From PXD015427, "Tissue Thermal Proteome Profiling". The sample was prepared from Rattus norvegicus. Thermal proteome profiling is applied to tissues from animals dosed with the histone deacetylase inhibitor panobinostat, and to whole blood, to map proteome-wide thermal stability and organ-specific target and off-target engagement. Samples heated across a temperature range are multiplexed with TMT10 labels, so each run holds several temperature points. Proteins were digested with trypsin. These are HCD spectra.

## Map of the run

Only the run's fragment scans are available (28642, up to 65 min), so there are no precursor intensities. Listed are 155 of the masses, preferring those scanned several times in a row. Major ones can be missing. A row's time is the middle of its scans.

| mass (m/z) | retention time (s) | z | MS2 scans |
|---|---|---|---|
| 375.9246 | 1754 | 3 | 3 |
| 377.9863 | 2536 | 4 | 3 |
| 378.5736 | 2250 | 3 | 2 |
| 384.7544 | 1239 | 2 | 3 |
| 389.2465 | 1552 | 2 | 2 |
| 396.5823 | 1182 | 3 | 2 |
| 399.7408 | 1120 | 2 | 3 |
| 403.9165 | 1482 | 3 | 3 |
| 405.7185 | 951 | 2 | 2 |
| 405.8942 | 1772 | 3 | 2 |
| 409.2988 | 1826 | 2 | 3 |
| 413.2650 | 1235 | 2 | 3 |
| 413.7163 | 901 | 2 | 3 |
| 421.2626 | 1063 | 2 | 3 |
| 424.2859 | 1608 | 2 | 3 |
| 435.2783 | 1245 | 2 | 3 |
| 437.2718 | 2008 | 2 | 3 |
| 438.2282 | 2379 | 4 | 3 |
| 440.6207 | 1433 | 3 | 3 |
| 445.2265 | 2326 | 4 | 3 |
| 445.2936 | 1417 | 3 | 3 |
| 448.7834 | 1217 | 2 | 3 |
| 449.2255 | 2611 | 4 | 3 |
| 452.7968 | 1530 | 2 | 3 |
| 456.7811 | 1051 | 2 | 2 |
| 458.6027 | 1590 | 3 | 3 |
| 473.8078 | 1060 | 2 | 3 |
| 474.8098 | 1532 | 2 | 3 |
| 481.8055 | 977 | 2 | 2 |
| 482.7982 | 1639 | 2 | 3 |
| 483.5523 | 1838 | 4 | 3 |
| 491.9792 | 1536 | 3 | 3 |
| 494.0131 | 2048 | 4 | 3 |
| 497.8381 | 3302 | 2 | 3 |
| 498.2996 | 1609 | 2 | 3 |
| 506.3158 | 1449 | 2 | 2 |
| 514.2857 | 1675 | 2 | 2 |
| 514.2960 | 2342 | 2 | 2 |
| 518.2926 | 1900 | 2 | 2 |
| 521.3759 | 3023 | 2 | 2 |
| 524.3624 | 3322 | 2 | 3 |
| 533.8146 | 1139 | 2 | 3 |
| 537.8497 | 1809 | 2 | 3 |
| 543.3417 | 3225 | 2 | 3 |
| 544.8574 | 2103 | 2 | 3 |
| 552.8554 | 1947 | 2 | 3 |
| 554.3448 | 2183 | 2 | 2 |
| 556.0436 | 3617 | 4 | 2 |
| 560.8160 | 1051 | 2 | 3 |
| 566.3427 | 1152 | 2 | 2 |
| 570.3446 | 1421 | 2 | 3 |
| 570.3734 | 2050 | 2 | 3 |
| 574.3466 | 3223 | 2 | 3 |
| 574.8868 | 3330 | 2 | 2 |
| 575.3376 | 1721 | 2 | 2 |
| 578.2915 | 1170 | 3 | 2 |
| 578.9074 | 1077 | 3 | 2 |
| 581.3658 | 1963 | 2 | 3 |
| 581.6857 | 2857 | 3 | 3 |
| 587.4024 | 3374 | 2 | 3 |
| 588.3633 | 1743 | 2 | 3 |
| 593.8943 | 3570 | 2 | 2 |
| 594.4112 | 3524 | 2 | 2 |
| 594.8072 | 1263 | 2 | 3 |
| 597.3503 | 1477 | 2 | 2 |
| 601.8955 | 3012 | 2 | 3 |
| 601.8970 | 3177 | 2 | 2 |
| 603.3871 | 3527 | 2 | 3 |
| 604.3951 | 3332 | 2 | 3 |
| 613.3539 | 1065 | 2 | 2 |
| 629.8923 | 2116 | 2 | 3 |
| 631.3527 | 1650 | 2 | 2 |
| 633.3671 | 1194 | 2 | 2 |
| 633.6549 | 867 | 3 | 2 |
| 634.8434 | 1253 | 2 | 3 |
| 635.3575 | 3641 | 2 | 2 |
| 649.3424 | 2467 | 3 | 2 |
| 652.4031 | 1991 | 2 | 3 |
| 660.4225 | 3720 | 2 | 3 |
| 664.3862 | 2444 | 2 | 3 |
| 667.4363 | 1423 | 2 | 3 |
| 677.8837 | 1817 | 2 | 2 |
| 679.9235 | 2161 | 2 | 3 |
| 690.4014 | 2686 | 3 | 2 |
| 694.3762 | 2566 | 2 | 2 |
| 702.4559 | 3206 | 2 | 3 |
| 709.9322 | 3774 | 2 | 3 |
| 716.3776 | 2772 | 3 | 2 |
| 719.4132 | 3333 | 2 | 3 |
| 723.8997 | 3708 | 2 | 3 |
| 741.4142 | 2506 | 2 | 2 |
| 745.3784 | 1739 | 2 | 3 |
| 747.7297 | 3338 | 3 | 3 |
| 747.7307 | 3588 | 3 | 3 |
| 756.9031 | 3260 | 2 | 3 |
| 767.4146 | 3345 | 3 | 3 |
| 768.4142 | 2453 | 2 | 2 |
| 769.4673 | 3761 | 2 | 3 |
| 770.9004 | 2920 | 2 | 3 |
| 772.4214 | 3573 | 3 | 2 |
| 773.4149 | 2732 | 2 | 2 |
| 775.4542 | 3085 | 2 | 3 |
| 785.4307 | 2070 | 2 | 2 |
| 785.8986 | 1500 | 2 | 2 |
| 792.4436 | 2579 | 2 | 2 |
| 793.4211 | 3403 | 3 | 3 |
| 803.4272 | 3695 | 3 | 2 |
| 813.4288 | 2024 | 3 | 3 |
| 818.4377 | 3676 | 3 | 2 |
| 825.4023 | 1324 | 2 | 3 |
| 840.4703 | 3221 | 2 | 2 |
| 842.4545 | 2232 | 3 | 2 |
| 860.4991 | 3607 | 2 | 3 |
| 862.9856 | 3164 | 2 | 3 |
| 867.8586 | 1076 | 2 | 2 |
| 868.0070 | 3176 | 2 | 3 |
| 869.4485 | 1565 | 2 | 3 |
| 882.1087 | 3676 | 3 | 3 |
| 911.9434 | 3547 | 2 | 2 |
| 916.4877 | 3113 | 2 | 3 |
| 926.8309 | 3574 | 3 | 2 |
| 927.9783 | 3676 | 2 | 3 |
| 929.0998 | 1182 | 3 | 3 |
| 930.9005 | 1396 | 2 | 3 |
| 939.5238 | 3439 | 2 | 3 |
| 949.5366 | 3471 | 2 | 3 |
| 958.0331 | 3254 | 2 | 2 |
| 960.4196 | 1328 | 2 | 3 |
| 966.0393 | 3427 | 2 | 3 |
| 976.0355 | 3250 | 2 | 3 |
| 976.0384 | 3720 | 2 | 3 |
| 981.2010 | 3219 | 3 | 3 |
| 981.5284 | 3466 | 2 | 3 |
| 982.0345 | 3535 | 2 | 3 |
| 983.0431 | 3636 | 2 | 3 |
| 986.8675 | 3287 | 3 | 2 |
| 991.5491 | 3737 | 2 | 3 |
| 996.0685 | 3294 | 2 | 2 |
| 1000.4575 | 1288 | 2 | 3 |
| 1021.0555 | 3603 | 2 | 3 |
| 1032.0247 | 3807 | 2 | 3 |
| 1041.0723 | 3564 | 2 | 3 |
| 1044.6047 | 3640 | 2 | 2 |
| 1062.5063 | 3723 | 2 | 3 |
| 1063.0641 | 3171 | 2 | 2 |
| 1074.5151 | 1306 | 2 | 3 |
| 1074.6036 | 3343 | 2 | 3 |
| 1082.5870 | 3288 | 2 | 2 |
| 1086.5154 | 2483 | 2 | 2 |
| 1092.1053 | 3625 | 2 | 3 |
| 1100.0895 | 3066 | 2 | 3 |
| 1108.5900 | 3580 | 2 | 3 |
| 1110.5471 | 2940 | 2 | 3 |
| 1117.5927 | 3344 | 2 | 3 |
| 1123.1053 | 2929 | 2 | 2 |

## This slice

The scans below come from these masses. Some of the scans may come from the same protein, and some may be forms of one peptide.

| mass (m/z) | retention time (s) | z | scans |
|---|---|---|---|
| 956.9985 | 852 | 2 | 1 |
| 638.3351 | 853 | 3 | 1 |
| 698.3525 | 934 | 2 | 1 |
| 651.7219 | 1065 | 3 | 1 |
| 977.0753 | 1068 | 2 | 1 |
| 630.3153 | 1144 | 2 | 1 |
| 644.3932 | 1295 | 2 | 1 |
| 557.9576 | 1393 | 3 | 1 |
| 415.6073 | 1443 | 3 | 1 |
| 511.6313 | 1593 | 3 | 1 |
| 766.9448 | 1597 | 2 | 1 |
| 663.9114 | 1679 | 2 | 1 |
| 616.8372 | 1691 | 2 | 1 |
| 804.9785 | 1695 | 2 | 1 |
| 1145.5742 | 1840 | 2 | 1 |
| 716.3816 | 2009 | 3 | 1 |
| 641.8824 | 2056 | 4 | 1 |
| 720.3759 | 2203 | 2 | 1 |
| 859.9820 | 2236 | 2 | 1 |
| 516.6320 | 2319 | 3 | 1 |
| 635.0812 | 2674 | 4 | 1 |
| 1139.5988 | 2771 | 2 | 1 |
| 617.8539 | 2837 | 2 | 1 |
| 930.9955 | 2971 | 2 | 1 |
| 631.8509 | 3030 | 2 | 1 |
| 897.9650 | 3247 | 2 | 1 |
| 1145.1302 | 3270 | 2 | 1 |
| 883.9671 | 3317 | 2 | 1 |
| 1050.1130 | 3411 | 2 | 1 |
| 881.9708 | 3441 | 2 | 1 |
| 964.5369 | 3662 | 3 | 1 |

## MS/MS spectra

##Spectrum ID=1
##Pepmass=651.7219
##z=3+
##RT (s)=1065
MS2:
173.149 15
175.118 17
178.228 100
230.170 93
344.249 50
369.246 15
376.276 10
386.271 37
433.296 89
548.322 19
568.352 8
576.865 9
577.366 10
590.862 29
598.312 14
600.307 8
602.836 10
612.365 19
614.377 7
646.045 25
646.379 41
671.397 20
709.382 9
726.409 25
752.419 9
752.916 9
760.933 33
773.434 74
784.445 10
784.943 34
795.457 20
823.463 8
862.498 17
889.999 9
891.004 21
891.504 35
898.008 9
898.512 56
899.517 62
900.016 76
Peptide: [+229.1629]-RPENPK[+229.1629]PQDGK[+229.1629] 99%
From: Y-box-binding protein 1 (Ybx1, P62961)
Labelled peaks: 376.276 y1 +K[+229.1629], 433.296 y2 +G, 548.322 y3 +D, 773.434 y5 +PQ, 614.377 y7++ +PK[+229.1629], 671.397 y8++ +N, 784.445 y10++ +PE, 386.271 b1 +[+229.1629]-R, 612.365 b3 +PE, 726.409 b4 +N, 823.463 b5 +P, 590.862 b6++ +K[+229.1629], 760.933 b9++ +PQD, 709.382 b4-NH3, 752.419 b9-NH3++, 646.045 p-NH3+++, 795.457 internal-PENPK[+229.1629], 230.170 whole tag, 646.379 p-NH3+++ iso1, 752.916 b9-NH3++ iso1

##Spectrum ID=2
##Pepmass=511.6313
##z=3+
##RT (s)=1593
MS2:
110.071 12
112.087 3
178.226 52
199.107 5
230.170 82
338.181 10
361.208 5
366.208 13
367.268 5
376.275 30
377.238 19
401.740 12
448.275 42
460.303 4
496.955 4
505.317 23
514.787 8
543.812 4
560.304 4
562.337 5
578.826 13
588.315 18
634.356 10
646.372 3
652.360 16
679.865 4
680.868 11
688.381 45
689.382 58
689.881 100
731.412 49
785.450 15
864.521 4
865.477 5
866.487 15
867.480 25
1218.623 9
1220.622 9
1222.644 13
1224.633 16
Peptide: [+229.1629]-FAPTRPEEK[+229.1629] 99%
From: Ubiquinol-cytochrome-c reductase complex assembly factor 2 (Uqcc2, B5DFN3)
Labelled peaks: 376.275 y1 +K[+229.1629], 505.317 y2 +E, 634.356 y3 +E, 731.412 y4 +P, 366.208 y4++, 578.826 y8++, 377.238 b1 +[+229.1629]-F, 448.275 b2 +A, 646.372 b4 +PT, 401.740 b5++ +R, 514.787 b7++ +PE, 785.450 b5-NH3, 112.087 imm(R-NH3), 230.170 whole tag

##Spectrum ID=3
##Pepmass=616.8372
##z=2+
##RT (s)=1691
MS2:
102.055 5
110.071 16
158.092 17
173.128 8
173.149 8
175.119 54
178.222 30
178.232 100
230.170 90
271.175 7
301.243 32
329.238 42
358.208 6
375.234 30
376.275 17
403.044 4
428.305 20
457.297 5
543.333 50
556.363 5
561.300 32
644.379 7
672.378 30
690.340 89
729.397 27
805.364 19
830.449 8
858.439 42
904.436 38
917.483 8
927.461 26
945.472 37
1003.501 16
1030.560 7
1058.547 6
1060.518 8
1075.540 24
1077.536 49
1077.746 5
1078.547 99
Peptide: [+229.1629]-VVDEGESLR 99%
From: Eukaryotic translation initiation factor 4 gamma, 3 (Eif4g3, A0A8I6A378)
Labelled peaks: 175.119 y1 +R, 375.234 y3 +SL, 561.300 y5 +GE, 690.340 y6 +E, 805.364 y7 +D, 904.436 y8 +V, 329.238 b1 +[+229.1629]-V, 428.305 b2 +V, 543.333 b3 +D, 672.378 b4 +E, 729.397 b5 +G, 858.439 b6 +E, 945.472 b7 +S, 1058.547 b8 +L, 158.092 y1-NH3, 271.175 y2-NH3, 358.208 y3-NH3, 927.461 b7-H2O, 301.243 a1, 644.379 a4, 830.449 a6, 1030.560 a8, 102.055 imm(E), 230.170 whole tag

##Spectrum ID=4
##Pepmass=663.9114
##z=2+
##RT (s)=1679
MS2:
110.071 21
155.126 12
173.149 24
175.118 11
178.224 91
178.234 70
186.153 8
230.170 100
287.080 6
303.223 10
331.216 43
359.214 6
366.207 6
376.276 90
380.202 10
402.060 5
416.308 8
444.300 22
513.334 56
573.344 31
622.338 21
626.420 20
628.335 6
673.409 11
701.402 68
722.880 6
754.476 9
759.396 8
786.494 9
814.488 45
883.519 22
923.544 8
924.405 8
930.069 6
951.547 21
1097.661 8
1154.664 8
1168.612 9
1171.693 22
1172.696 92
Peptide: [+229.1629]-TIEQIHK[+229.1629] 99%
From: Eukaryotic translation initiation factor 4 gamma, 3 (Eif4g3, A0A8I6A378)
Labelled peaks: 376.276 y1 +K[+229.1629], 513.334 y2 +H, 626.420 y3 +I, 754.476 y4 +Q, 883.519 y5 +E, 331.216 b1 +[+229.1629]-T, 444.300 b2 +I, 573.344 b3 +E, 701.402 b4 +Q, 814.488 b5 +I, 951.547 b6 +H, 303.223 a1, 416.308 a2, 673.409 a4, 786.494 a5, 923.544 a6, 110.071 imm(H), 230.170 whole tag

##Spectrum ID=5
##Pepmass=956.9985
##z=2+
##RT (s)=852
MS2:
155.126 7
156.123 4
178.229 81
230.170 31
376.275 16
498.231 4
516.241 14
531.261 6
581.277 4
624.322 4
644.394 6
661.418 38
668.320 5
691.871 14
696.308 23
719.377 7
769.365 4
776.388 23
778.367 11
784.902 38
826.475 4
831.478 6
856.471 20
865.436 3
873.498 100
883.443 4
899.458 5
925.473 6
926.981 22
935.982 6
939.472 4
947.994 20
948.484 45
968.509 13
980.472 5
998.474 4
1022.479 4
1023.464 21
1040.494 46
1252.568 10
Peptide: [+229.1629]-N[+0.9840]GEHTRDPDREK[+229.1629] 90%
From: TRAF3-interacting protein 1 (Traf3ip1, Q5XIN3)
Labelled peaks: 376.275 y1 +K[+229.1629], 661.418 y3 +RE, 873.498 y5 +PD, 691.871 y9++, 784.902 y11++ +GE, 531.261 b3 +[+229.1629]-N[+0.9840]GE, 668.320 b4 +H, 769.365 b5 +T, 925.473 b6 +R, 1040.494 b7 +D, 1252.568 b9 +PD, 644.394 y3-NH3, 856.471 y5-NH3, 776.388 y11-NH3++, 1022.479 b7-H2O, 1023.464 b7-NH3, 947.994 p-H2O++, 948.484 p-NH3++, 498.231 internal-PDRE, 230.170 whole tag

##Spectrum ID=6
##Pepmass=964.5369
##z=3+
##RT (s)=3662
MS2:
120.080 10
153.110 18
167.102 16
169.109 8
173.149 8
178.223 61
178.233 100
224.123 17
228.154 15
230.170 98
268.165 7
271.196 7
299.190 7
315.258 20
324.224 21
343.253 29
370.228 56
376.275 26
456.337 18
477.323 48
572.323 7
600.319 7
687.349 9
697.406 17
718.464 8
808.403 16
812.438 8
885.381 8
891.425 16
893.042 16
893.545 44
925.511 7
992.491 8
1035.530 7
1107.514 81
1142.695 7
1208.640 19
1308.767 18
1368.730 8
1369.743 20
Peptide: unassigned

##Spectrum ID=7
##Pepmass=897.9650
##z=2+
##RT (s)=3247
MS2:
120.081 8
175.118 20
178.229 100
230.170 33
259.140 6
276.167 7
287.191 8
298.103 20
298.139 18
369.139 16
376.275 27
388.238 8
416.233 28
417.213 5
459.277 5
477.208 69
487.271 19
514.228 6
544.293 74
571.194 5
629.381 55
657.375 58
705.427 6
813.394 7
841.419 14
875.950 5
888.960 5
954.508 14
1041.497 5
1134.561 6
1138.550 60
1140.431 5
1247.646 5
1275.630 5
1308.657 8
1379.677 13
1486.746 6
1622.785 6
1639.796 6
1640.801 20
Peptide: [+229.1629]-GEAGIPAEFSIW[+31.9898]TR 90%
From: Filamin B (Flnb, A0A0G2JXT8)
Labelled peaks: 175.118 y1 +R, 276.167 y2 +T, 841.419 y6, 1041.497 y8 +AE, 1138.550 y9 +P, 1308.657 y11 +GI, 287.191 b1 +[+229.1629]-G, 416.233 b2 +E, 487.271 b3 +A, 544.293 b4 +G, 657.375 b5 +I, 954.508 b8 +PAE, 259.140 y2-NH3, 477.208 y3-NH3, 388.238 a2, 459.277 a3, 629.381 a5, 888.960 p-H2O++, 298.139 internal-PAE, 120.081 imm(F), 230.170 whole tag

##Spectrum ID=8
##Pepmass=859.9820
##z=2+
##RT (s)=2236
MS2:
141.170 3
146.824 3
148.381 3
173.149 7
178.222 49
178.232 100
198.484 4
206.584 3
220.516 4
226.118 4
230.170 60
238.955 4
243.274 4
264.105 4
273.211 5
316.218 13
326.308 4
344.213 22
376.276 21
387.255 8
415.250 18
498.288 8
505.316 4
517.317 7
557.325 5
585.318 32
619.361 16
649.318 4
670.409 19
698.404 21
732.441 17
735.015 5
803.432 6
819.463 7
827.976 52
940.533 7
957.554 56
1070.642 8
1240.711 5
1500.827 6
Peptide: [+229.1629]-NAM[+15.9949]SLPQLNEK[+229.1629] 99%
From: CDC42 effector protein (Rho GTPase binding) 4 (Predicted), isoform CRA_a (Cdc42ep4, A0A8I5Y758)
Labelled peaks: 376.276 y1 +K[+229.1629], 505.316 y2 +E, 619.361 y3 +N, 732.441 y4 +L, 957.554 y6 +PQ, 1070.642 y7 +L, 344.213 b1 +[+229.1629]-N, 415.250 b2 +A, 649.318 b4 +M[+15.9949]S, 940.533 y6-NH3, 1240.711 y9-CH4SO, 498.288 b3-CH4SO, 585.318 b4-CH4SO, 698.404 b5-CH4SO, 316.218 a1, 387.255 a2, 827.976 p-CH4SO++, 230.170 whole tag

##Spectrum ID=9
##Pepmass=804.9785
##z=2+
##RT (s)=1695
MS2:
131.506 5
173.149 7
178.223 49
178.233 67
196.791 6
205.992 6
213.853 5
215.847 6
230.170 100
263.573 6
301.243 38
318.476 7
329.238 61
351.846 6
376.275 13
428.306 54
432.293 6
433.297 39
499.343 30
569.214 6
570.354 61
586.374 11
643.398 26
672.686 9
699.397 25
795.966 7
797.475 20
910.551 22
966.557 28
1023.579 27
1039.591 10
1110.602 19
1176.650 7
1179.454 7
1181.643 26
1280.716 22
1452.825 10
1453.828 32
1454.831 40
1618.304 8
Peptide: [+229.1629]-VVASGPGLEHGK[+229.1629] 99%
From: Filamin B (Flnb, A0A0G2JXT8)
Labelled peaks: 376.275 y1 +K[+229.1629], 433.297 y2 +G, 570.354 y3 +H, 699.397 y4 +E, 966.557 y7 +PGL, 1023.579 y8 +G, 1110.602 y9 +S, 1181.643 y10 +A, 1280.716 y11 +V, 329.238 b1 +[+229.1629]-V, 428.306 b2 +V, 499.343 b3 +A, 586.374 b4 +S, 643.398 b5 +G, 797.475 b7 +PG, 910.551 b8 +L, 1039.591 b9 +E, 1176.650 b10 +H, 301.243 a1, 795.966 p-H2O++, 230.170 whole tag

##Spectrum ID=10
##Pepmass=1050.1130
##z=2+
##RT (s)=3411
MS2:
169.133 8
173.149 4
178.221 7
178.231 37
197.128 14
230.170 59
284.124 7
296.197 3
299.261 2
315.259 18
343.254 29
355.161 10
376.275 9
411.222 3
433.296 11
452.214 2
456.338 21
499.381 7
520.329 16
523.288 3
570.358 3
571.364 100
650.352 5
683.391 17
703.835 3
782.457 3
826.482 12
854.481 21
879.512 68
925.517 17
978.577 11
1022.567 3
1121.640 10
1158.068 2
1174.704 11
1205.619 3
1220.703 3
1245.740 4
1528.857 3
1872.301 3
Peptide: [+229.1629]-LLDPGEAPVVPVYSGK[+229.1629] 99%
From: NFATC2-interacting protein (Nfatc2ip, Q6AYG7)
Labelled peaks: 376.275 y1 +K[+229.1629], 433.296 y2 +G, 520.329 y3 +S, 683.391 y4 +Y, 782.457 y5 +V, 879.512 y6 +P, 978.577 y7 +V, 1174.704 y9 +PV, 1245.740 y10 +A, 1528.857 y13 +PGE, 343.254 b1 +[+229.1629]-L, 456.338 b2 +L, 571.364 b3 +D, 854.481 b6 +PGE, 925.517 b7 +A, 1022.567 b8 +P, 1121.640 b9 +V, 1220.703 b10 +V, 315.259 a1, 826.482 a6, 169.133 internal-PV-CO, 197.128 internal-PV, 284.124 internal-PGE, 296.197 internal-PVV, 355.161 internal-PGEA, 452.214 internal-PGEAP, 230.170 whole tag

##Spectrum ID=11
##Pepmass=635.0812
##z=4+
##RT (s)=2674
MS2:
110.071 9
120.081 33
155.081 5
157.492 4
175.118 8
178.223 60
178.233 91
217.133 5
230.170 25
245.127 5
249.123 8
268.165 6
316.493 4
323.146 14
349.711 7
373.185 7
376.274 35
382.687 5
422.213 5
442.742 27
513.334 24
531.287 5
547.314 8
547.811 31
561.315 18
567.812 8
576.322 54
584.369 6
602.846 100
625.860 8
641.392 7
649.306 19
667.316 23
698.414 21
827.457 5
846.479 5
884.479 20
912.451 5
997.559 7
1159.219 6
Peptide: GQHVTGSPFQFTVGPLGEGGAHK[+229.1629] 99%
From: Filamin B (Flnb, A0A0G2JXT8)
Labelled peaks: 376.274 y1 +K[+229.1629], 513.334 y2 +H, 584.369 y3 +A, 641.392 y4 +G, 698.414 y5 +G, 349.711 y5++, 827.457 y6 +E, 884.479 y7 +G, 442.742 y7++, 997.559 y8 +L, 547.811 y9++ +P, 576.322 y10++ +G, 625.860 y11++ +V, 323.146 b3 +GQH, 422.213 b4 +V, 667.316 b7 +TGS, 382.687 b8++ +P, 567.812 y10-NH3++, 649.306 b7-H2O, 155.081 internal-GP, 217.133 internal-PF-CO, 245.127 internal-PF, 249.123 internal-FT, 268.165 internal-GPL, 373.185 internal-PFQ, 110.071 imm(H), 120.081 imm(F), 230.170 whole tag

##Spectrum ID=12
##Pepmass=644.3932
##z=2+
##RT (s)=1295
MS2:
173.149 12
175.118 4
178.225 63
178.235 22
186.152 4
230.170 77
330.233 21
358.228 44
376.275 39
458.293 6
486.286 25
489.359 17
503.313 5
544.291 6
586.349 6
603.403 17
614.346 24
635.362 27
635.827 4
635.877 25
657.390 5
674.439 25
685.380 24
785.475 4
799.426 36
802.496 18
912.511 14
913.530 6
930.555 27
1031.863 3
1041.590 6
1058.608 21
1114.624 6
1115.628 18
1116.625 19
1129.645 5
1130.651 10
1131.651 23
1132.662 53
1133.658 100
Peptide: [+229.1629]-QQQANLK[+229.1629] 99%
From: G patch domain-containing protein 11 (Gpatch11, F1LV52)
Labelled peaks: 376.275 y1 +K[+229.1629], 489.359 y2 +L, 603.403 y3 +N, 674.439 y4 +A, 802.496 y5 +Q, 930.555 y6 +Q, 358.228 b1 +[+229.1629]-Q, 486.286 b2 +Q, 614.346 b3 +Q, 685.380 b4 +A, 799.426 b5 +N, 912.511 b6 +L, 785.475 y5-NH3, 913.530 y6-NH3, 330.233 a1, 458.293 a2, 586.349 a3, 657.390 a4, 635.877 p-NH3++, 230.170 whole tag

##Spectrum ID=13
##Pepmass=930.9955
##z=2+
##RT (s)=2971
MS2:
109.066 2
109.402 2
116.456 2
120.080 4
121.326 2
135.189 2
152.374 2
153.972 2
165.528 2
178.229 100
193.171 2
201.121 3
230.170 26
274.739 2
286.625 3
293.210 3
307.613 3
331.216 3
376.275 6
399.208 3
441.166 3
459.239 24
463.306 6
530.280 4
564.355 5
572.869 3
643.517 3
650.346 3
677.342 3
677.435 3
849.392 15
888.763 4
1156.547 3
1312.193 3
Peptide: [+229.1629]-GGDAFGDTSFLTSK[+229.1629] 99%
From: CDC42 effector protein (Rho GTPase binding) 4 (Predicted), isoform CRA_a (Cdc42ep4, A0A8I5Y758)
Labelled peaks: 376.275 y1 +K[+229.1629], 463.306 y2 +S, 564.355 y3 +T, 677.435 y4 +L, 459.239 b3 +[+229.1629]-GGD, 530.280 b4 +A, 677.342 b5 +F, 849.392 b7 +GD, 120.080 imm(F), 230.170 whole tag

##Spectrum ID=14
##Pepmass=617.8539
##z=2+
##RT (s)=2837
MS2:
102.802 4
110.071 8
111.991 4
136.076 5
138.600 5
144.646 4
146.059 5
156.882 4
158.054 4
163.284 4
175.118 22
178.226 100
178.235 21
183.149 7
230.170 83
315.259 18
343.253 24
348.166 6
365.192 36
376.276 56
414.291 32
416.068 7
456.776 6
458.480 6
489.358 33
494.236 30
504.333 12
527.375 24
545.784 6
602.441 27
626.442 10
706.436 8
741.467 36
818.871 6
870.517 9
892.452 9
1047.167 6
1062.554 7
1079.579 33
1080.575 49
Peptide: [+229.1629]-LAIVDEW[+3.9949]R 90%
From: N-acylneuraminate cytidylyltransferase (Cmas, F7F0E0)
Labelled peaks: 175.118 y1 +R, 365.192 y2 +W[+3.9949], 494.236 y3 +E, 892.452 y7, 343.253 b1 +[+229.1629]-L, 414.291 b2 +A, 527.375 b3 +I, 626.442 b4 +V, 741.467 b5 +D, 870.517 b6 +E, 348.166 y2-NH3, 315.259 a1, 230.170 whole tag

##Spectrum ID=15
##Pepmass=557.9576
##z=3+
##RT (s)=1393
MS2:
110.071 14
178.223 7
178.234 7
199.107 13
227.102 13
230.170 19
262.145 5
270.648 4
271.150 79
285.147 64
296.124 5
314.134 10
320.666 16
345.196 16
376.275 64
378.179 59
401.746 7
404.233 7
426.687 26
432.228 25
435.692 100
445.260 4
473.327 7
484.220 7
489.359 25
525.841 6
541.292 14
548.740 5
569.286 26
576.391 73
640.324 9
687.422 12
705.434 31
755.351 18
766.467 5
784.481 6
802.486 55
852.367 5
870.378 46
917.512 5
Peptide: [+229.1629]-DSHADDPESIK[+229.1629] 99%
From: Eukaryotic translation initiation factor 4 gamma, 3 (Eif4g3, A0A8I6A378)
Labelled peaks: 376.275 y1 +K[+229.1629], 489.359 y2 +I, 576.391 y3 +S, 705.434 y4 +E, 802.486 y5 +P, 401.746 y5++, 917.512 y6 +D, 345.196 b1 +[+229.1629]-D, 432.228 b2 +S, 569.286 b3 +H, 285.147 b3++, 640.324 b4 +A, 320.666 b4++, 755.351 b5 +D, 378.179 b5++, 870.378 b6 +D, 435.692 b6++, 484.220 b7++ +P, 548.740 b8++ +E, 687.422 y4-H2O, 784.481 y5-H2O, 852.367 b6-H2O, 426.687 b6-H2O++, 404.233 a2, 541.292 a3, 199.107 internal-PE-CO, 227.102 internal-PE, 296.124 internal-PES-H2O, 314.134 internal-PES, 110.071 imm(H), 230.170 whole tag

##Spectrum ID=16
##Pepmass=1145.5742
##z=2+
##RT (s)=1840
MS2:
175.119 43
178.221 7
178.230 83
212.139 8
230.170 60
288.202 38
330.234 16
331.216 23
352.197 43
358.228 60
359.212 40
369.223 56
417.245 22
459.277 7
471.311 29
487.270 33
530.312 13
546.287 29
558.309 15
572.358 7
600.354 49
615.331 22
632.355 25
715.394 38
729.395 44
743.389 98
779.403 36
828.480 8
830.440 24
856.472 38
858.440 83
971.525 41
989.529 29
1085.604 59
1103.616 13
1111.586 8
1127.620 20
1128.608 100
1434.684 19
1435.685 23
Peptide: [+229.1629]-EQAGQIPETAAGEPSPEPPR 90%
From: Eukaryotic translation initiation factor 4 gamma, 3 (Eif4g3, A0A8I6A378)
Labelled peaks: 175.119 y1 +R, 369.223 y3 +PP, 779.403 y7, 1434.684 y14, 359.212 b1 +[+229.1629]-E, 487.270 b2 +Q, 558.309 b3 +A, 615.331 b4 +G, 743.389 b5 +Q, 856.472 b6 +I, 352.197 y3-NH3, 331.216 a1, 459.277 a2, 530.312 a3, 715.394 a5, 828.480 a6, 230.170 whole tag, 1435.685 y14 iso1

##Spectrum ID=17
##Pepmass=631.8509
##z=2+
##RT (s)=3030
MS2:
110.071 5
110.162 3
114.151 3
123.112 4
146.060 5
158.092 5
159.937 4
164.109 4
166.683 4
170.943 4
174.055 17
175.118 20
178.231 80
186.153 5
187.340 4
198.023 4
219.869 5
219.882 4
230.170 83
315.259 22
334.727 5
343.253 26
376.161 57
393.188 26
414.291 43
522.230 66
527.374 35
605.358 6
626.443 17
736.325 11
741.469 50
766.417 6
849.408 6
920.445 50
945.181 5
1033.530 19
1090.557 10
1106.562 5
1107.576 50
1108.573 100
Against scan 14, this peptide measures about 27.99 Da heavier. The peaks in common include scan 14's b1, b2, b3, b4, b5 and y1. Shifted by that mass: scan 14's y2 to 393.188, y3 to 522.230, y7 to 920.445.
Peptide: [+229.1629]-LAIVDEW[+31.9898]R 90%
From: N-acylneuraminate cytidylyltransferase (Cmas, F7F0E0)
Labelled peaks: 175.118 y1 +R, 393.188 y2 +W[+31.9898], 522.230 y3 +E, 736.325 y5 +VD, 849.408 y6 +I, 920.445 y7 +A, 343.253 b1 +[+229.1629]-L, 414.291 b2 +A, 527.374 b3 +I, 626.443 b4 +V, 741.469 b5 +D, 158.092 y1-NH3, 376.161 y2-NH3, 315.259 a1, 230.170 whole tag

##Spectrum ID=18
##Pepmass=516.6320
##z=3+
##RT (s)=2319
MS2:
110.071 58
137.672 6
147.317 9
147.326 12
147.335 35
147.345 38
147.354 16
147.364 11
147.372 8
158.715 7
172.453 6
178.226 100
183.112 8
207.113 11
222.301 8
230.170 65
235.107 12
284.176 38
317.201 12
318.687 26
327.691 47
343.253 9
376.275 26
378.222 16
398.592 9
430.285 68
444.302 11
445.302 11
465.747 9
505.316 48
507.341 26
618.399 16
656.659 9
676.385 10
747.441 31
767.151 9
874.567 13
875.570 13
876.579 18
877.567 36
Peptide: [+229.1629]-SIHSFELEK[+229.1629] 98%
From: non-specific serine/threonine protein kinase (Ttbk2, A0A8I6AER0)
Labelled peaks: 376.275 y1 +K[+229.1629], 505.316 y2 +E, 618.399 y3 +L, 747.441 y4 +E, 317.201 b1 +[+229.1629]-S, 430.285 b2 +I, 284.176 b3++ +H, 327.691 b4++ +S, 465.747 b6++ +FE, 318.687 b4-H2O++, 207.113 internal-SF-CO, 235.107 internal-SF, 110.071 imm(H), 230.170 whole tag

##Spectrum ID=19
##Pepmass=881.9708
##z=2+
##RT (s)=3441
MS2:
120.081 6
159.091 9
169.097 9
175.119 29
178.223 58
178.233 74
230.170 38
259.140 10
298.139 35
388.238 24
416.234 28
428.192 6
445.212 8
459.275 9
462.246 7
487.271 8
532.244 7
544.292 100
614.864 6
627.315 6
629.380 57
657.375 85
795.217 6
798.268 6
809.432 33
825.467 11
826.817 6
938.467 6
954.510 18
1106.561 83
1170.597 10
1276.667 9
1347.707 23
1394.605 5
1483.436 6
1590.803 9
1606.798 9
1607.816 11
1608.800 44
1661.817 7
Relative to scan 7, the neutral mass is about 31.99 Da lighter. The peaks in common include scan 7's b2, b3, b4, b5, b8 and y1. Moved by the same mass: scan 7's y6 to 809.432, y9 to 1106.561, y11 to 1276.667.
Peptide: [+229.1629]-GEAGIPAEFSIWTR 99%
From: Filamin B (Flnb, A0A0G2JXT8)
Labelled peaks: 175.119 y1 +R, 462.246 y3 +WT, 809.432 y6 +FSI, 938.467 y7 +E, 1106.561 y9 +PA, 1276.667 y11 +GI, 1347.707 y12 +A, 416.234 b2 +[+229.1629]-GE, 487.271 b3 +A, 544.292 b4 +G, 657.375 b5 +I, 825.467 b7 +PA, 954.510 b8 +E, 259.140 y2-NH3, 1170.597 b10-H2O, 388.238 a2, 459.275 a3, 629.380 a5, 169.097 internal-PA, 298.139 internal-PAE, 532.244 internal-PAEFS, 120.081 imm(F), 159.091 imm(W), 230.170 whole tag

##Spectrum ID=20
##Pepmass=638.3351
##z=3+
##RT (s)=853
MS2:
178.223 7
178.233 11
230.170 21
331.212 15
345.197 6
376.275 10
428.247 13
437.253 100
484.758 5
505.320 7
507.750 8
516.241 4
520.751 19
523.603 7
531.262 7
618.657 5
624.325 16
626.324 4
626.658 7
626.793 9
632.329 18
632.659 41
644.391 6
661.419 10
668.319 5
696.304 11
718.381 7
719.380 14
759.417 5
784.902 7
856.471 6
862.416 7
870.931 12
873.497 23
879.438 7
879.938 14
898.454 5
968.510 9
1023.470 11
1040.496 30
The same neutral mass as scan 5, at another charge and at about the same time. Shared peaks include that scan's b3, b4, b7, y1, y3, y5 and y11++.
Peptide: [+229.1629]-N[+0.9840]GEHTRDPDREK[+229.1629] 99%
From: TRAF3-interacting protein 1 (Traf3ip1, Q5XIN3)
Labelled peaks: 376.275 y1 +K[+229.1629], 505.320 y2 +E, 661.419 y3 +R, 331.212 y3++, 873.497 y5 +PD, 437.253 y5++, 784.902 y11++, 523.603 y11+++, 345.197 b1 +[+229.1629]-N[+0.9840], 531.262 b3 +GE, 668.319 b4 +H, 1040.496 b7 +TRD, 520.751 b7++, 626.793 b9++ +PD, 644.391 y3-NH3, 759.417 y4-NH3, 856.471 y5-NH3, 428.247 y5-H2O++, 1023.470 b7-NH3, 632.329 p-H2O+++, 632.659 p-NH3+++, 230.170 whole tag

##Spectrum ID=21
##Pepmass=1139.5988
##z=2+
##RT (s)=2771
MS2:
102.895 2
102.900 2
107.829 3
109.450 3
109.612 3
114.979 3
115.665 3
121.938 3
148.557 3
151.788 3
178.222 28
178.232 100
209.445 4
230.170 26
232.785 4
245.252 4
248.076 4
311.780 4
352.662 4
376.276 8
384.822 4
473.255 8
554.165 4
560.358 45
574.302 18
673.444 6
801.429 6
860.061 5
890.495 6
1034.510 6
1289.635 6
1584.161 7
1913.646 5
Peptide: [+229.1629]-NETLGGTC[+57.0215]LNVGC[+57.0215]IPSK[+229.1629] 99%
From: Dihydrolipoyl dehydrogenase, mitochondrial (Dld, Q6P6R2)
Labelled peaks: 376.276 y1 +K[+229.1629], 560.358 y3 +PS, 673.444 y4 +I, 890.495 y6 +GC[+57.0215], 473.255 b2 +[+229.1629]-NE, 574.302 b3 +T, 801.429 b6 +LGG, 1289.635 b10, 230.170 whole tag

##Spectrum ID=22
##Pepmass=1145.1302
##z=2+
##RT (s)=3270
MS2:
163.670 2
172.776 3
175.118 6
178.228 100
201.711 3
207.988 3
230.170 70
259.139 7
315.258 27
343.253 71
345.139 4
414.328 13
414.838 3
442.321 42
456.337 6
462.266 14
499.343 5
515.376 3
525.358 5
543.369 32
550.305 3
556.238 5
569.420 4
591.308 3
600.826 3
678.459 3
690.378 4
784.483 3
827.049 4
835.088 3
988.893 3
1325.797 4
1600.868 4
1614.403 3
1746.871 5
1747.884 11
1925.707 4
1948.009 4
Peptide: [+229.1629]-LVTPGSANETSSILVESVTR 90%
From: Filamin B (Flnb, A0A0G2JXT8)
Labelled peaks: 175.118 y1 +R, 462.266 y4 +SVT, 591.308 y5 +E, 690.378 y6 +V, 1746.871 y17, 343.253 b1 +[+229.1629]-L, 442.321 b2 +V, 543.369 b3 +T, 259.139 y2-NH3, 525.358 b3-H2O, 315.258 a1, 414.328 a2, 515.376 a3, 345.139 internal-NET, 556.238 internal-PGSANE, 230.170 whole tag

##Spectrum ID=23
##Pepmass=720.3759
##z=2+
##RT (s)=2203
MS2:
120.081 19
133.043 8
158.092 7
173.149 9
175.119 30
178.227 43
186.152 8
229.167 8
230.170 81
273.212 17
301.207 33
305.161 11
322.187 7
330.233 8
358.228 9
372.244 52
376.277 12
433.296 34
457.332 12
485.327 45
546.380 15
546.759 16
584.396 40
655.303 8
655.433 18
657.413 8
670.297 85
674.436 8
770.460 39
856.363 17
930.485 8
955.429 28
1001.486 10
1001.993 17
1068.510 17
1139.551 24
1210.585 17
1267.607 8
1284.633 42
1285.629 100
Peptide: [+229.1629]-AAIVADC[+57.0215]STFR 90%
From: Eukaryotic translation initiation factor 4 gamma, 3 (Eif4g3, A0A8I6A378)
Labelled peaks: 175.119 y1 +R, 322.187 y2 +F, 670.297 y5 +C[+57.0215]ST, 856.363 y7 +AD, 955.429 y8 +V, 1068.510 y9 +I, 1139.551 y10 +A, 301.207 b1 +[+229.1629]-A, 372.244 b2 +A, 485.327 b3 +I, 584.396 b4 +V, 655.433 b5 +A, 770.460 b6 +D, 930.485 b7 +C[+57.0215], 158.092 y1-NH3, 305.161 y2-NH3, 273.212 a1, 457.332 a3, 120.081 imm(F), 133.043 imm(C(cam)), 230.170 whole tag

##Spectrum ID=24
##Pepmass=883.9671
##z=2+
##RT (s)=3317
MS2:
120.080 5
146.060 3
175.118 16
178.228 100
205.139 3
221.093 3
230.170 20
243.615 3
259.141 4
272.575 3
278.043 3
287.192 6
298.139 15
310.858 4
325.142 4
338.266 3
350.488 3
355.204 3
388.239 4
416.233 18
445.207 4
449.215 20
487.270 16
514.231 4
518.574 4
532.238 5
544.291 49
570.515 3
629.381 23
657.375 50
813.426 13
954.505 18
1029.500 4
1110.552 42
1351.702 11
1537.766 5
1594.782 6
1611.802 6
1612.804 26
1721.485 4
Compared with scan 19, this peptide measures about 3.99 Da heavier. The peaks in common include that scan's b2, b3, b4, b5, b8 and y1. Moved by the same mass: that scan's y6 to 813.426, y9 to 1110.552, y12 to 1351.702.
Peptide: [+229.1629]-GEAGIPAEFSIW[+3.9949]TR 90%
From: Filamin B (Flnb, A0A0G2JXT8)
Labelled peaks: 175.118 y1 +R, 813.426 y6, 1110.552 y9 +PAE, 1351.702 y12 +AGI, 287.192 b1 +[+229.1629]-G, 416.233 b2 +E, 487.270 b3 +A, 544.291 b4 +G, 657.375 b5 +I, 954.505 b8 +PAE, 259.141 y2-NH3, 449.215 y3-NH3, 388.239 a2, 629.381 a5, 298.139 internal-PAE, 445.207 internal-PAEF, 532.238 internal-PAEFS, 120.080 imm(F), 230.170 whole tag

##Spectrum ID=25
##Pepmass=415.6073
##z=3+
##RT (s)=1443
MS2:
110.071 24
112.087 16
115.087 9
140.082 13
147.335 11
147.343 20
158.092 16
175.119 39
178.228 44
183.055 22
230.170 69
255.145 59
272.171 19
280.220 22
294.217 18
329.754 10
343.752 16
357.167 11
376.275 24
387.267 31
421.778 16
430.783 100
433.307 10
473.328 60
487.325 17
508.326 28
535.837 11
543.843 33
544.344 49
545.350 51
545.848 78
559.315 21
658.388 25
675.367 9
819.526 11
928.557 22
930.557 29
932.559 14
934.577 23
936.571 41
Peptide: [+229.1629]-K[+229.1629]VSSLPR 99%
From: Isoamyl acetate-hydrolyzing esterase 1 homolog (Iah1, Q711G3)
Labelled peaks: 175.119 y1 +R, 272.171 y2 +P, 559.315 y5 +SSL, 658.388 y6 +V, 294.217 b1++ +[+229.1629]-K[+229.1629], 343.752 b2++ +V, 387.267 b3++ +S, 430.783 b4++ +S, 487.325 b5++ +L, 158.092 y1-NH3, 255.145 y2-NH3, 421.778 b4-H2O++, 112.087 imm(R-NH3), 230.170 whole tag

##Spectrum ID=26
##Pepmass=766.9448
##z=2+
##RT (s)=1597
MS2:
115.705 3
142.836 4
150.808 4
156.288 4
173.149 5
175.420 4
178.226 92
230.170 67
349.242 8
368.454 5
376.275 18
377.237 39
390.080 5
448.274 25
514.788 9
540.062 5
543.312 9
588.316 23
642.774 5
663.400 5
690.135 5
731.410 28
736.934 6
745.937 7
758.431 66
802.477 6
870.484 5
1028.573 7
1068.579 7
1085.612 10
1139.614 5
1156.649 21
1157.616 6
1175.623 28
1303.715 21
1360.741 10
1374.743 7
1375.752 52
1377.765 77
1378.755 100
The same neutral mass as scan 2, at another charge and at about the same time. Recurring here: that scan's b1, b2, b7++, y1 and y4.
Peptide: [+229.1629]-FAPTRPEEK[+229.1629] 99%
From: Ubiquinol-cytochrome-c reductase complex assembly factor 2 (Uqcc2, B5DFN3)
Labelled peaks: 376.275 y1 +K[+229.1629], 731.410 y4 +PEE, 1085.612 y7 +PTR, 543.312 y7++, 1156.649 y8 +A, 377.237 b1 +[+229.1629]-F, 448.274 b2 +A, 802.477 b5 +PTR, 1028.573 b7 +PE, 514.788 b7++, 1157.616 b8 +E, 870.484 y5-NH3, 1068.579 y7-NH3, 349.242 a1, 758.431 p-NH3++, 230.170 whole tag

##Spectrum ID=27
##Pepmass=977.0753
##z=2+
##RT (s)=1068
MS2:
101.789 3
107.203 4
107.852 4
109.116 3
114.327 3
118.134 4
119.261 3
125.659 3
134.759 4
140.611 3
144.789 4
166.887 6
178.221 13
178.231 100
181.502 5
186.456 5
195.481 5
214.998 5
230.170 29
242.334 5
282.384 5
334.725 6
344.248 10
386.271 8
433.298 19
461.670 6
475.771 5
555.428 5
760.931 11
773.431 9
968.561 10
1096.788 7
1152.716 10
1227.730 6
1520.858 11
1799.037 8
Same neutral mass as scan 1, at another charge and at about the same time. Recurring here: that scan's b1, b9++, y2 and y5.
Peptide: [+229.1629]-RPENPK[+229.1629]PQDGK[+229.1629] 90%
From: Y-box-binding protein 1 (Ybx1, P62961)
Labelled peaks: 433.298 y2 +GK[+229.1629], 773.431 y5 +PQD, 1227.730 y7 +PK[+229.1629], 386.271 b1 +[+229.1629]-R, 1520.858 b9, 760.931 b9++, 968.561 p-NH3++, 230.170 whole tag

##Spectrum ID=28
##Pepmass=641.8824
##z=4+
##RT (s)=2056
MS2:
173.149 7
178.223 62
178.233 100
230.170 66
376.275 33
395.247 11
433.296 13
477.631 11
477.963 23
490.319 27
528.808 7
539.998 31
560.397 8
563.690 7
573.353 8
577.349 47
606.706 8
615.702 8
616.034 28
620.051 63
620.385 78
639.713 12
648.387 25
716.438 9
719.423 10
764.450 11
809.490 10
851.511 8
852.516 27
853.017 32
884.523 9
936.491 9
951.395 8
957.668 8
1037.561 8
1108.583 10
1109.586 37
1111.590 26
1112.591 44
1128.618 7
Peptide: [+229.1629]-K[+229.1629]SDGK[+229.1629]IDVSVEAASGGK[+229.1629] 99%
From: Dihydrolipoyl dehydrogenase, mitochondrial (Dld, Q6P6R2)
Labelled peaks: 376.275 y1 +K[+229.1629], 433.296 y2 +G, 490.319 y3 +G, 577.349 y4 +S, 648.387 y5 +A, 719.423 y6 +A, 395.247 b3++ +[+229.1629]-K[+229.1629]SD, 716.438 b7++, 477.963 b7+++, 809.490 b9++ +VS, 539.998 b9+++, 616.034 b11+++ +VE, 639.713 b12+++ +A, 230.170 whole tag

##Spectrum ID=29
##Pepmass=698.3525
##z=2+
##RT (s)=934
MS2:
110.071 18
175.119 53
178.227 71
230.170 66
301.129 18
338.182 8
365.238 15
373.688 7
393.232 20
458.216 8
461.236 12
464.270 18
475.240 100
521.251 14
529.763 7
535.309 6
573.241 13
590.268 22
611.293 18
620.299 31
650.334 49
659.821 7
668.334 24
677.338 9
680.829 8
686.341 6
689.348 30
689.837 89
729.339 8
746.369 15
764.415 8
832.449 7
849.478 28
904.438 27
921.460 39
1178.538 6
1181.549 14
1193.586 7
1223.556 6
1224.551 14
Peptide: [+229.1629]-YAADRN[+0.9840]HYR 99%
From: Y-box-binding protein 1 (Ybx1, P62961)
Labelled peaks: 175.119 y1 +R, 338.182 y2 +Y, 475.240 y3 +H, 590.268 y4 +N[+0.9840], 746.369 y5 +R, 373.688 y5++, 393.232 b1 +[+229.1629]-Y, 464.270 b2 +A, 535.309 b3 +A, 650.334 b4 +D, 921.460 b6 +RN[+0.9840], 461.236 b6++, 529.763 b7++ +H, 611.293 b8++ +Y, 458.216 y3-NH3, 573.241 y4-NH3, 729.339 y5-NH3, 904.438 b6-NH3, 521.251 b7-NH3++, 365.238 a1, 689.348 p-H2O++, 689.837 p-NH3++, 301.129 internal-HY, 110.071 imm(H), 230.170 whole tag

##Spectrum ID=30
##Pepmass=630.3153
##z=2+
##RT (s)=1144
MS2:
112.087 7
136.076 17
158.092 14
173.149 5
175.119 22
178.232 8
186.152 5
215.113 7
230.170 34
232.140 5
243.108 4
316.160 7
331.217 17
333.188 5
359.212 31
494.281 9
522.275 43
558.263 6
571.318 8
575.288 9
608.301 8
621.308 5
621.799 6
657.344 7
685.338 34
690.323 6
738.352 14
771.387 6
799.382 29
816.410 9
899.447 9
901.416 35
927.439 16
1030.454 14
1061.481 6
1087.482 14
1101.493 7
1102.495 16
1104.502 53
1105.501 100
Peptide: [+229.1629]-EYYNQTGR 99%
From: Actin related protein 10 (Actr10, A0A8I6A8R4)
Labelled peaks: 175.119 y1 +R, 232.140 y2 +G, 333.188 y3 +T, 575.288 y5 +NQ, 738.352 y6 +Y, 901.416 y7 +Y, 359.212 b1 +[+229.1629]-E, 522.275 b2 +Y, 685.338 b3 +Y, 799.382 b4 +N, 927.439 b5 +Q, 158.092 y1-NH3, 215.113 y2-NH3, 316.160 y3-NH3, 558.263 y5-NH3, 331.217 a1, 494.281 a2, 657.344 a3, 771.387 a4, 899.447 a5, 621.308 p-H2O++, 621.799 p-NH3++, 243.108 internal-NQ, 112.087 imm(R-NH3), 136.076 imm(Y), 230.170 whole tag

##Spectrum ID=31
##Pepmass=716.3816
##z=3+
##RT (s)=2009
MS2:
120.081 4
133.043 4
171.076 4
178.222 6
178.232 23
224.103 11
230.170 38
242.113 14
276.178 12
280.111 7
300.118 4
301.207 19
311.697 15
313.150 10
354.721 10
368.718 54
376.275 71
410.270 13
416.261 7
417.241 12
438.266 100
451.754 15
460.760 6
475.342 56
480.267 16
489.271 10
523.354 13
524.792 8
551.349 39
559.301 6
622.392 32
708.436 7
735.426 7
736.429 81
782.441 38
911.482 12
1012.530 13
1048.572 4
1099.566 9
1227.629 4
Peptide: [+229.1629]-AHIANPSGASTEC[+57.0215]FVK[+229.1629] 99%
From: Filamin B (Flnb, A0A0G2JXT8)
Labelled peaks: 376.275 y1 +K[+229.1629], 475.342 y2 +V, 782.441 y4 +C[+57.0215]F, 911.482 y5 +E, 1012.530 y6 +T, 1099.566 y7 +S, 1227.629 y9 +GA, 301.207 b1 +[+229.1629]-A, 438.266 b2 +H, 551.349 b3 +I, 276.178 b3++, 622.392 b4 +A, 311.697 b4++, 736.429 b5 +N, 368.718 b5++, 417.241 b6++ +P, 460.760 b7++ +S, 489.271 b8++ +G, 1048.572 b9 +A, 524.792 b9++, 451.754 b7-H2O++, 480.267 b8-H2O++, 559.301 b10-H2O++, 410.270 a2, 523.354 a3, 708.436 a5, 224.103 internal-PSG-H2O, 242.113 internal-PSG, 313.150 internal-PSGA, 120.081 imm(F), 133.043 imm(C(cam)), 230.170 whole tag

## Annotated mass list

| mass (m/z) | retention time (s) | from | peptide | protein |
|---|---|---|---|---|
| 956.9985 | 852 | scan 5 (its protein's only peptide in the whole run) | [+229.1629]-N[+0.9840]GEHTRDPDREK[+229.1629] | Traf3ip1 (rests on one peptide) |
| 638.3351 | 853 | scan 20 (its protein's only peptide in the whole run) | [+229.1629]-N[+0.9840]GEHTRDPDREK[+229.1629] | Traf3ip1 (rests on one peptide) |
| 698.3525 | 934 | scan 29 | [+229.1629]-YAADRN[+0.9840]HYR | Ybx1 |
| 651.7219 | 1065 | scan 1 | [+229.1629]-RPENPK[+229.1629]PQDGK[+229.1629] | Ybx1 |
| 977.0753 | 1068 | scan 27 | [+229.1629]-RPENPK[+229.1629]PQDGK[+229.1629] | Ybx1 |
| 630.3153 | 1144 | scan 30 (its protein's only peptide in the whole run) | [+229.1629]-EYYNQTGR | Actr10 (rests on one peptide) |
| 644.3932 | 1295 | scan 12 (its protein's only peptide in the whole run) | [+229.1629]-QQQANLK[+229.1629] | Gpatch11 (rests on one peptide) |
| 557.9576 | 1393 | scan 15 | [+229.1629]-DSHADDPESIK[+229.1629] | Eif4g3 |
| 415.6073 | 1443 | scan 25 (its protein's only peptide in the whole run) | [+229.1629]-K[+229.1629]VSSLPR | Iah1 (rests on one peptide) |
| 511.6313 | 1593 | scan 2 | [+229.1629]-FAPTRPEEK[+229.1629] | Uqcc2 |
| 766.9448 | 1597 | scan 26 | [+229.1629]-FAPTRPEEK[+229.1629] | Uqcc2 |
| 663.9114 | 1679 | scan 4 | [+229.1629]-TIEQIHK[+229.1629] | Eif4g3 |
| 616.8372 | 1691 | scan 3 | [+229.1629]-VVDEGESLR | Eif4g3 |
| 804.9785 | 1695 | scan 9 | [+229.1629]-VVASGPGLEHGK[+229.1629] | Flnb |
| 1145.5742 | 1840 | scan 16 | [+229.1629]-EQAGQIPETAAGEPSPEPPR | Eif4g3 |
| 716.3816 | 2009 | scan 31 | [+229.1629]-AHIANPSGASTEC[+57.0215]FVK[+229.1629] | Flnb |
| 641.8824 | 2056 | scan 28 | [+229.1629]-K[+229.1629]SDGK[+229.1629]IDVSVEAASGGK[+229.1629] | Dld |
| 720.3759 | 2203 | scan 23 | [+229.1629]-AAIVADC[+57.0215]STFR | Eif4g3 |
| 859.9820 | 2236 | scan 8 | [+229.1629]-NAM[+15.9949]SLPQLNEK[+229.1629] | Cdc42ep4 |
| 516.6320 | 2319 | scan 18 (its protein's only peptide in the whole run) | [+229.1629]-SIHSFELEK[+229.1629] | Ttbk2 (rests on one peptide) |
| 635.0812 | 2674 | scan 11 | GQHVTGSPFQFTVGPLGEGGAHK[+229.1629] | Flnb |
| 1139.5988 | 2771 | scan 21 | [+229.1629]-NETLGGTC[+57.0215]LNVGC[+57.0215]IPSK[+229.1629] | Dld |
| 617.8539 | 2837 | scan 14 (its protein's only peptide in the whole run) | [+229.1629]-LAIVDEW[+3.9949]R | Cmas (rests on one peptide) |
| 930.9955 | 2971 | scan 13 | [+229.1629]-GGDAFGDTSFLTSK[+229.1629] | Cdc42ep4 |
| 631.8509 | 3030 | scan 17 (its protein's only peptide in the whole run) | [+229.1629]-LAIVDEW[+31.9898]R | Cmas (rests on one peptide) |
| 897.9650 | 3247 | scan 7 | [+229.1629]-GEAGIPAEFSIW[+31.9898]TR | Flnb |
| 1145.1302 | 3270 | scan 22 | [+229.1629]-LVTPGSANETSSILVESVTR | Flnb |
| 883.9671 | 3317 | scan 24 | [+229.1629]-GEAGIPAEFSIW[+3.9949]TR | Flnb |
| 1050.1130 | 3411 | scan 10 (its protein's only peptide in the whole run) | [+229.1629]-LLDPGEAPVVPVYSGK[+229.1629] | Nfatc2ip (rests on one peptide) |
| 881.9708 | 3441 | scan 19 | [+229.1629]-GEAGIPAEFSIWTR | Flnb |
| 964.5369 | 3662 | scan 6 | unknown | - |

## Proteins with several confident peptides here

- Scans 1, 27 and 29: 2 peptides of Y-box-binding protein 1 (Ybx1, P62961). These scans cover residues 136-144 and 289-299 of its 322 residues.
- Scans 3, 4, 15, 16 and 23: 5 peptides of Eukaryotic translation initiation factor 4 gamma, 3 (Eif4g3, A0A8I6A378). These scans cover residues 436-455, 636-644, 925-935, 1180-1186 and 1657-1667 of its 1769 residues.
- Scans 7, 9, 11, 19, 22, 24 and 31: 5 peptides of Filamin B (Flnb, A0A0G2JXT8). These scans cover residues 1136-1147, 1268-1283, 2173-2195, 2206-2219 and 2476-2495 of its 2602 residues.
- Scans 8 and 13: 2 peptides of CDC42 effector protein (Rho GTPase binding) 4 (Predicted), isoform CRA_a (Cdc42ep4, A0A8I5Y758). These scans cover residues 43-56 and 113-123 of its 350 residues.
- Scans 21 and 28: 2 peptides of Dihydrolipoyl dehydrogenase, mitochondrial (Dld, Q6P6R2). These scans cover residues 73-89 and 284-300 of its 509 residues.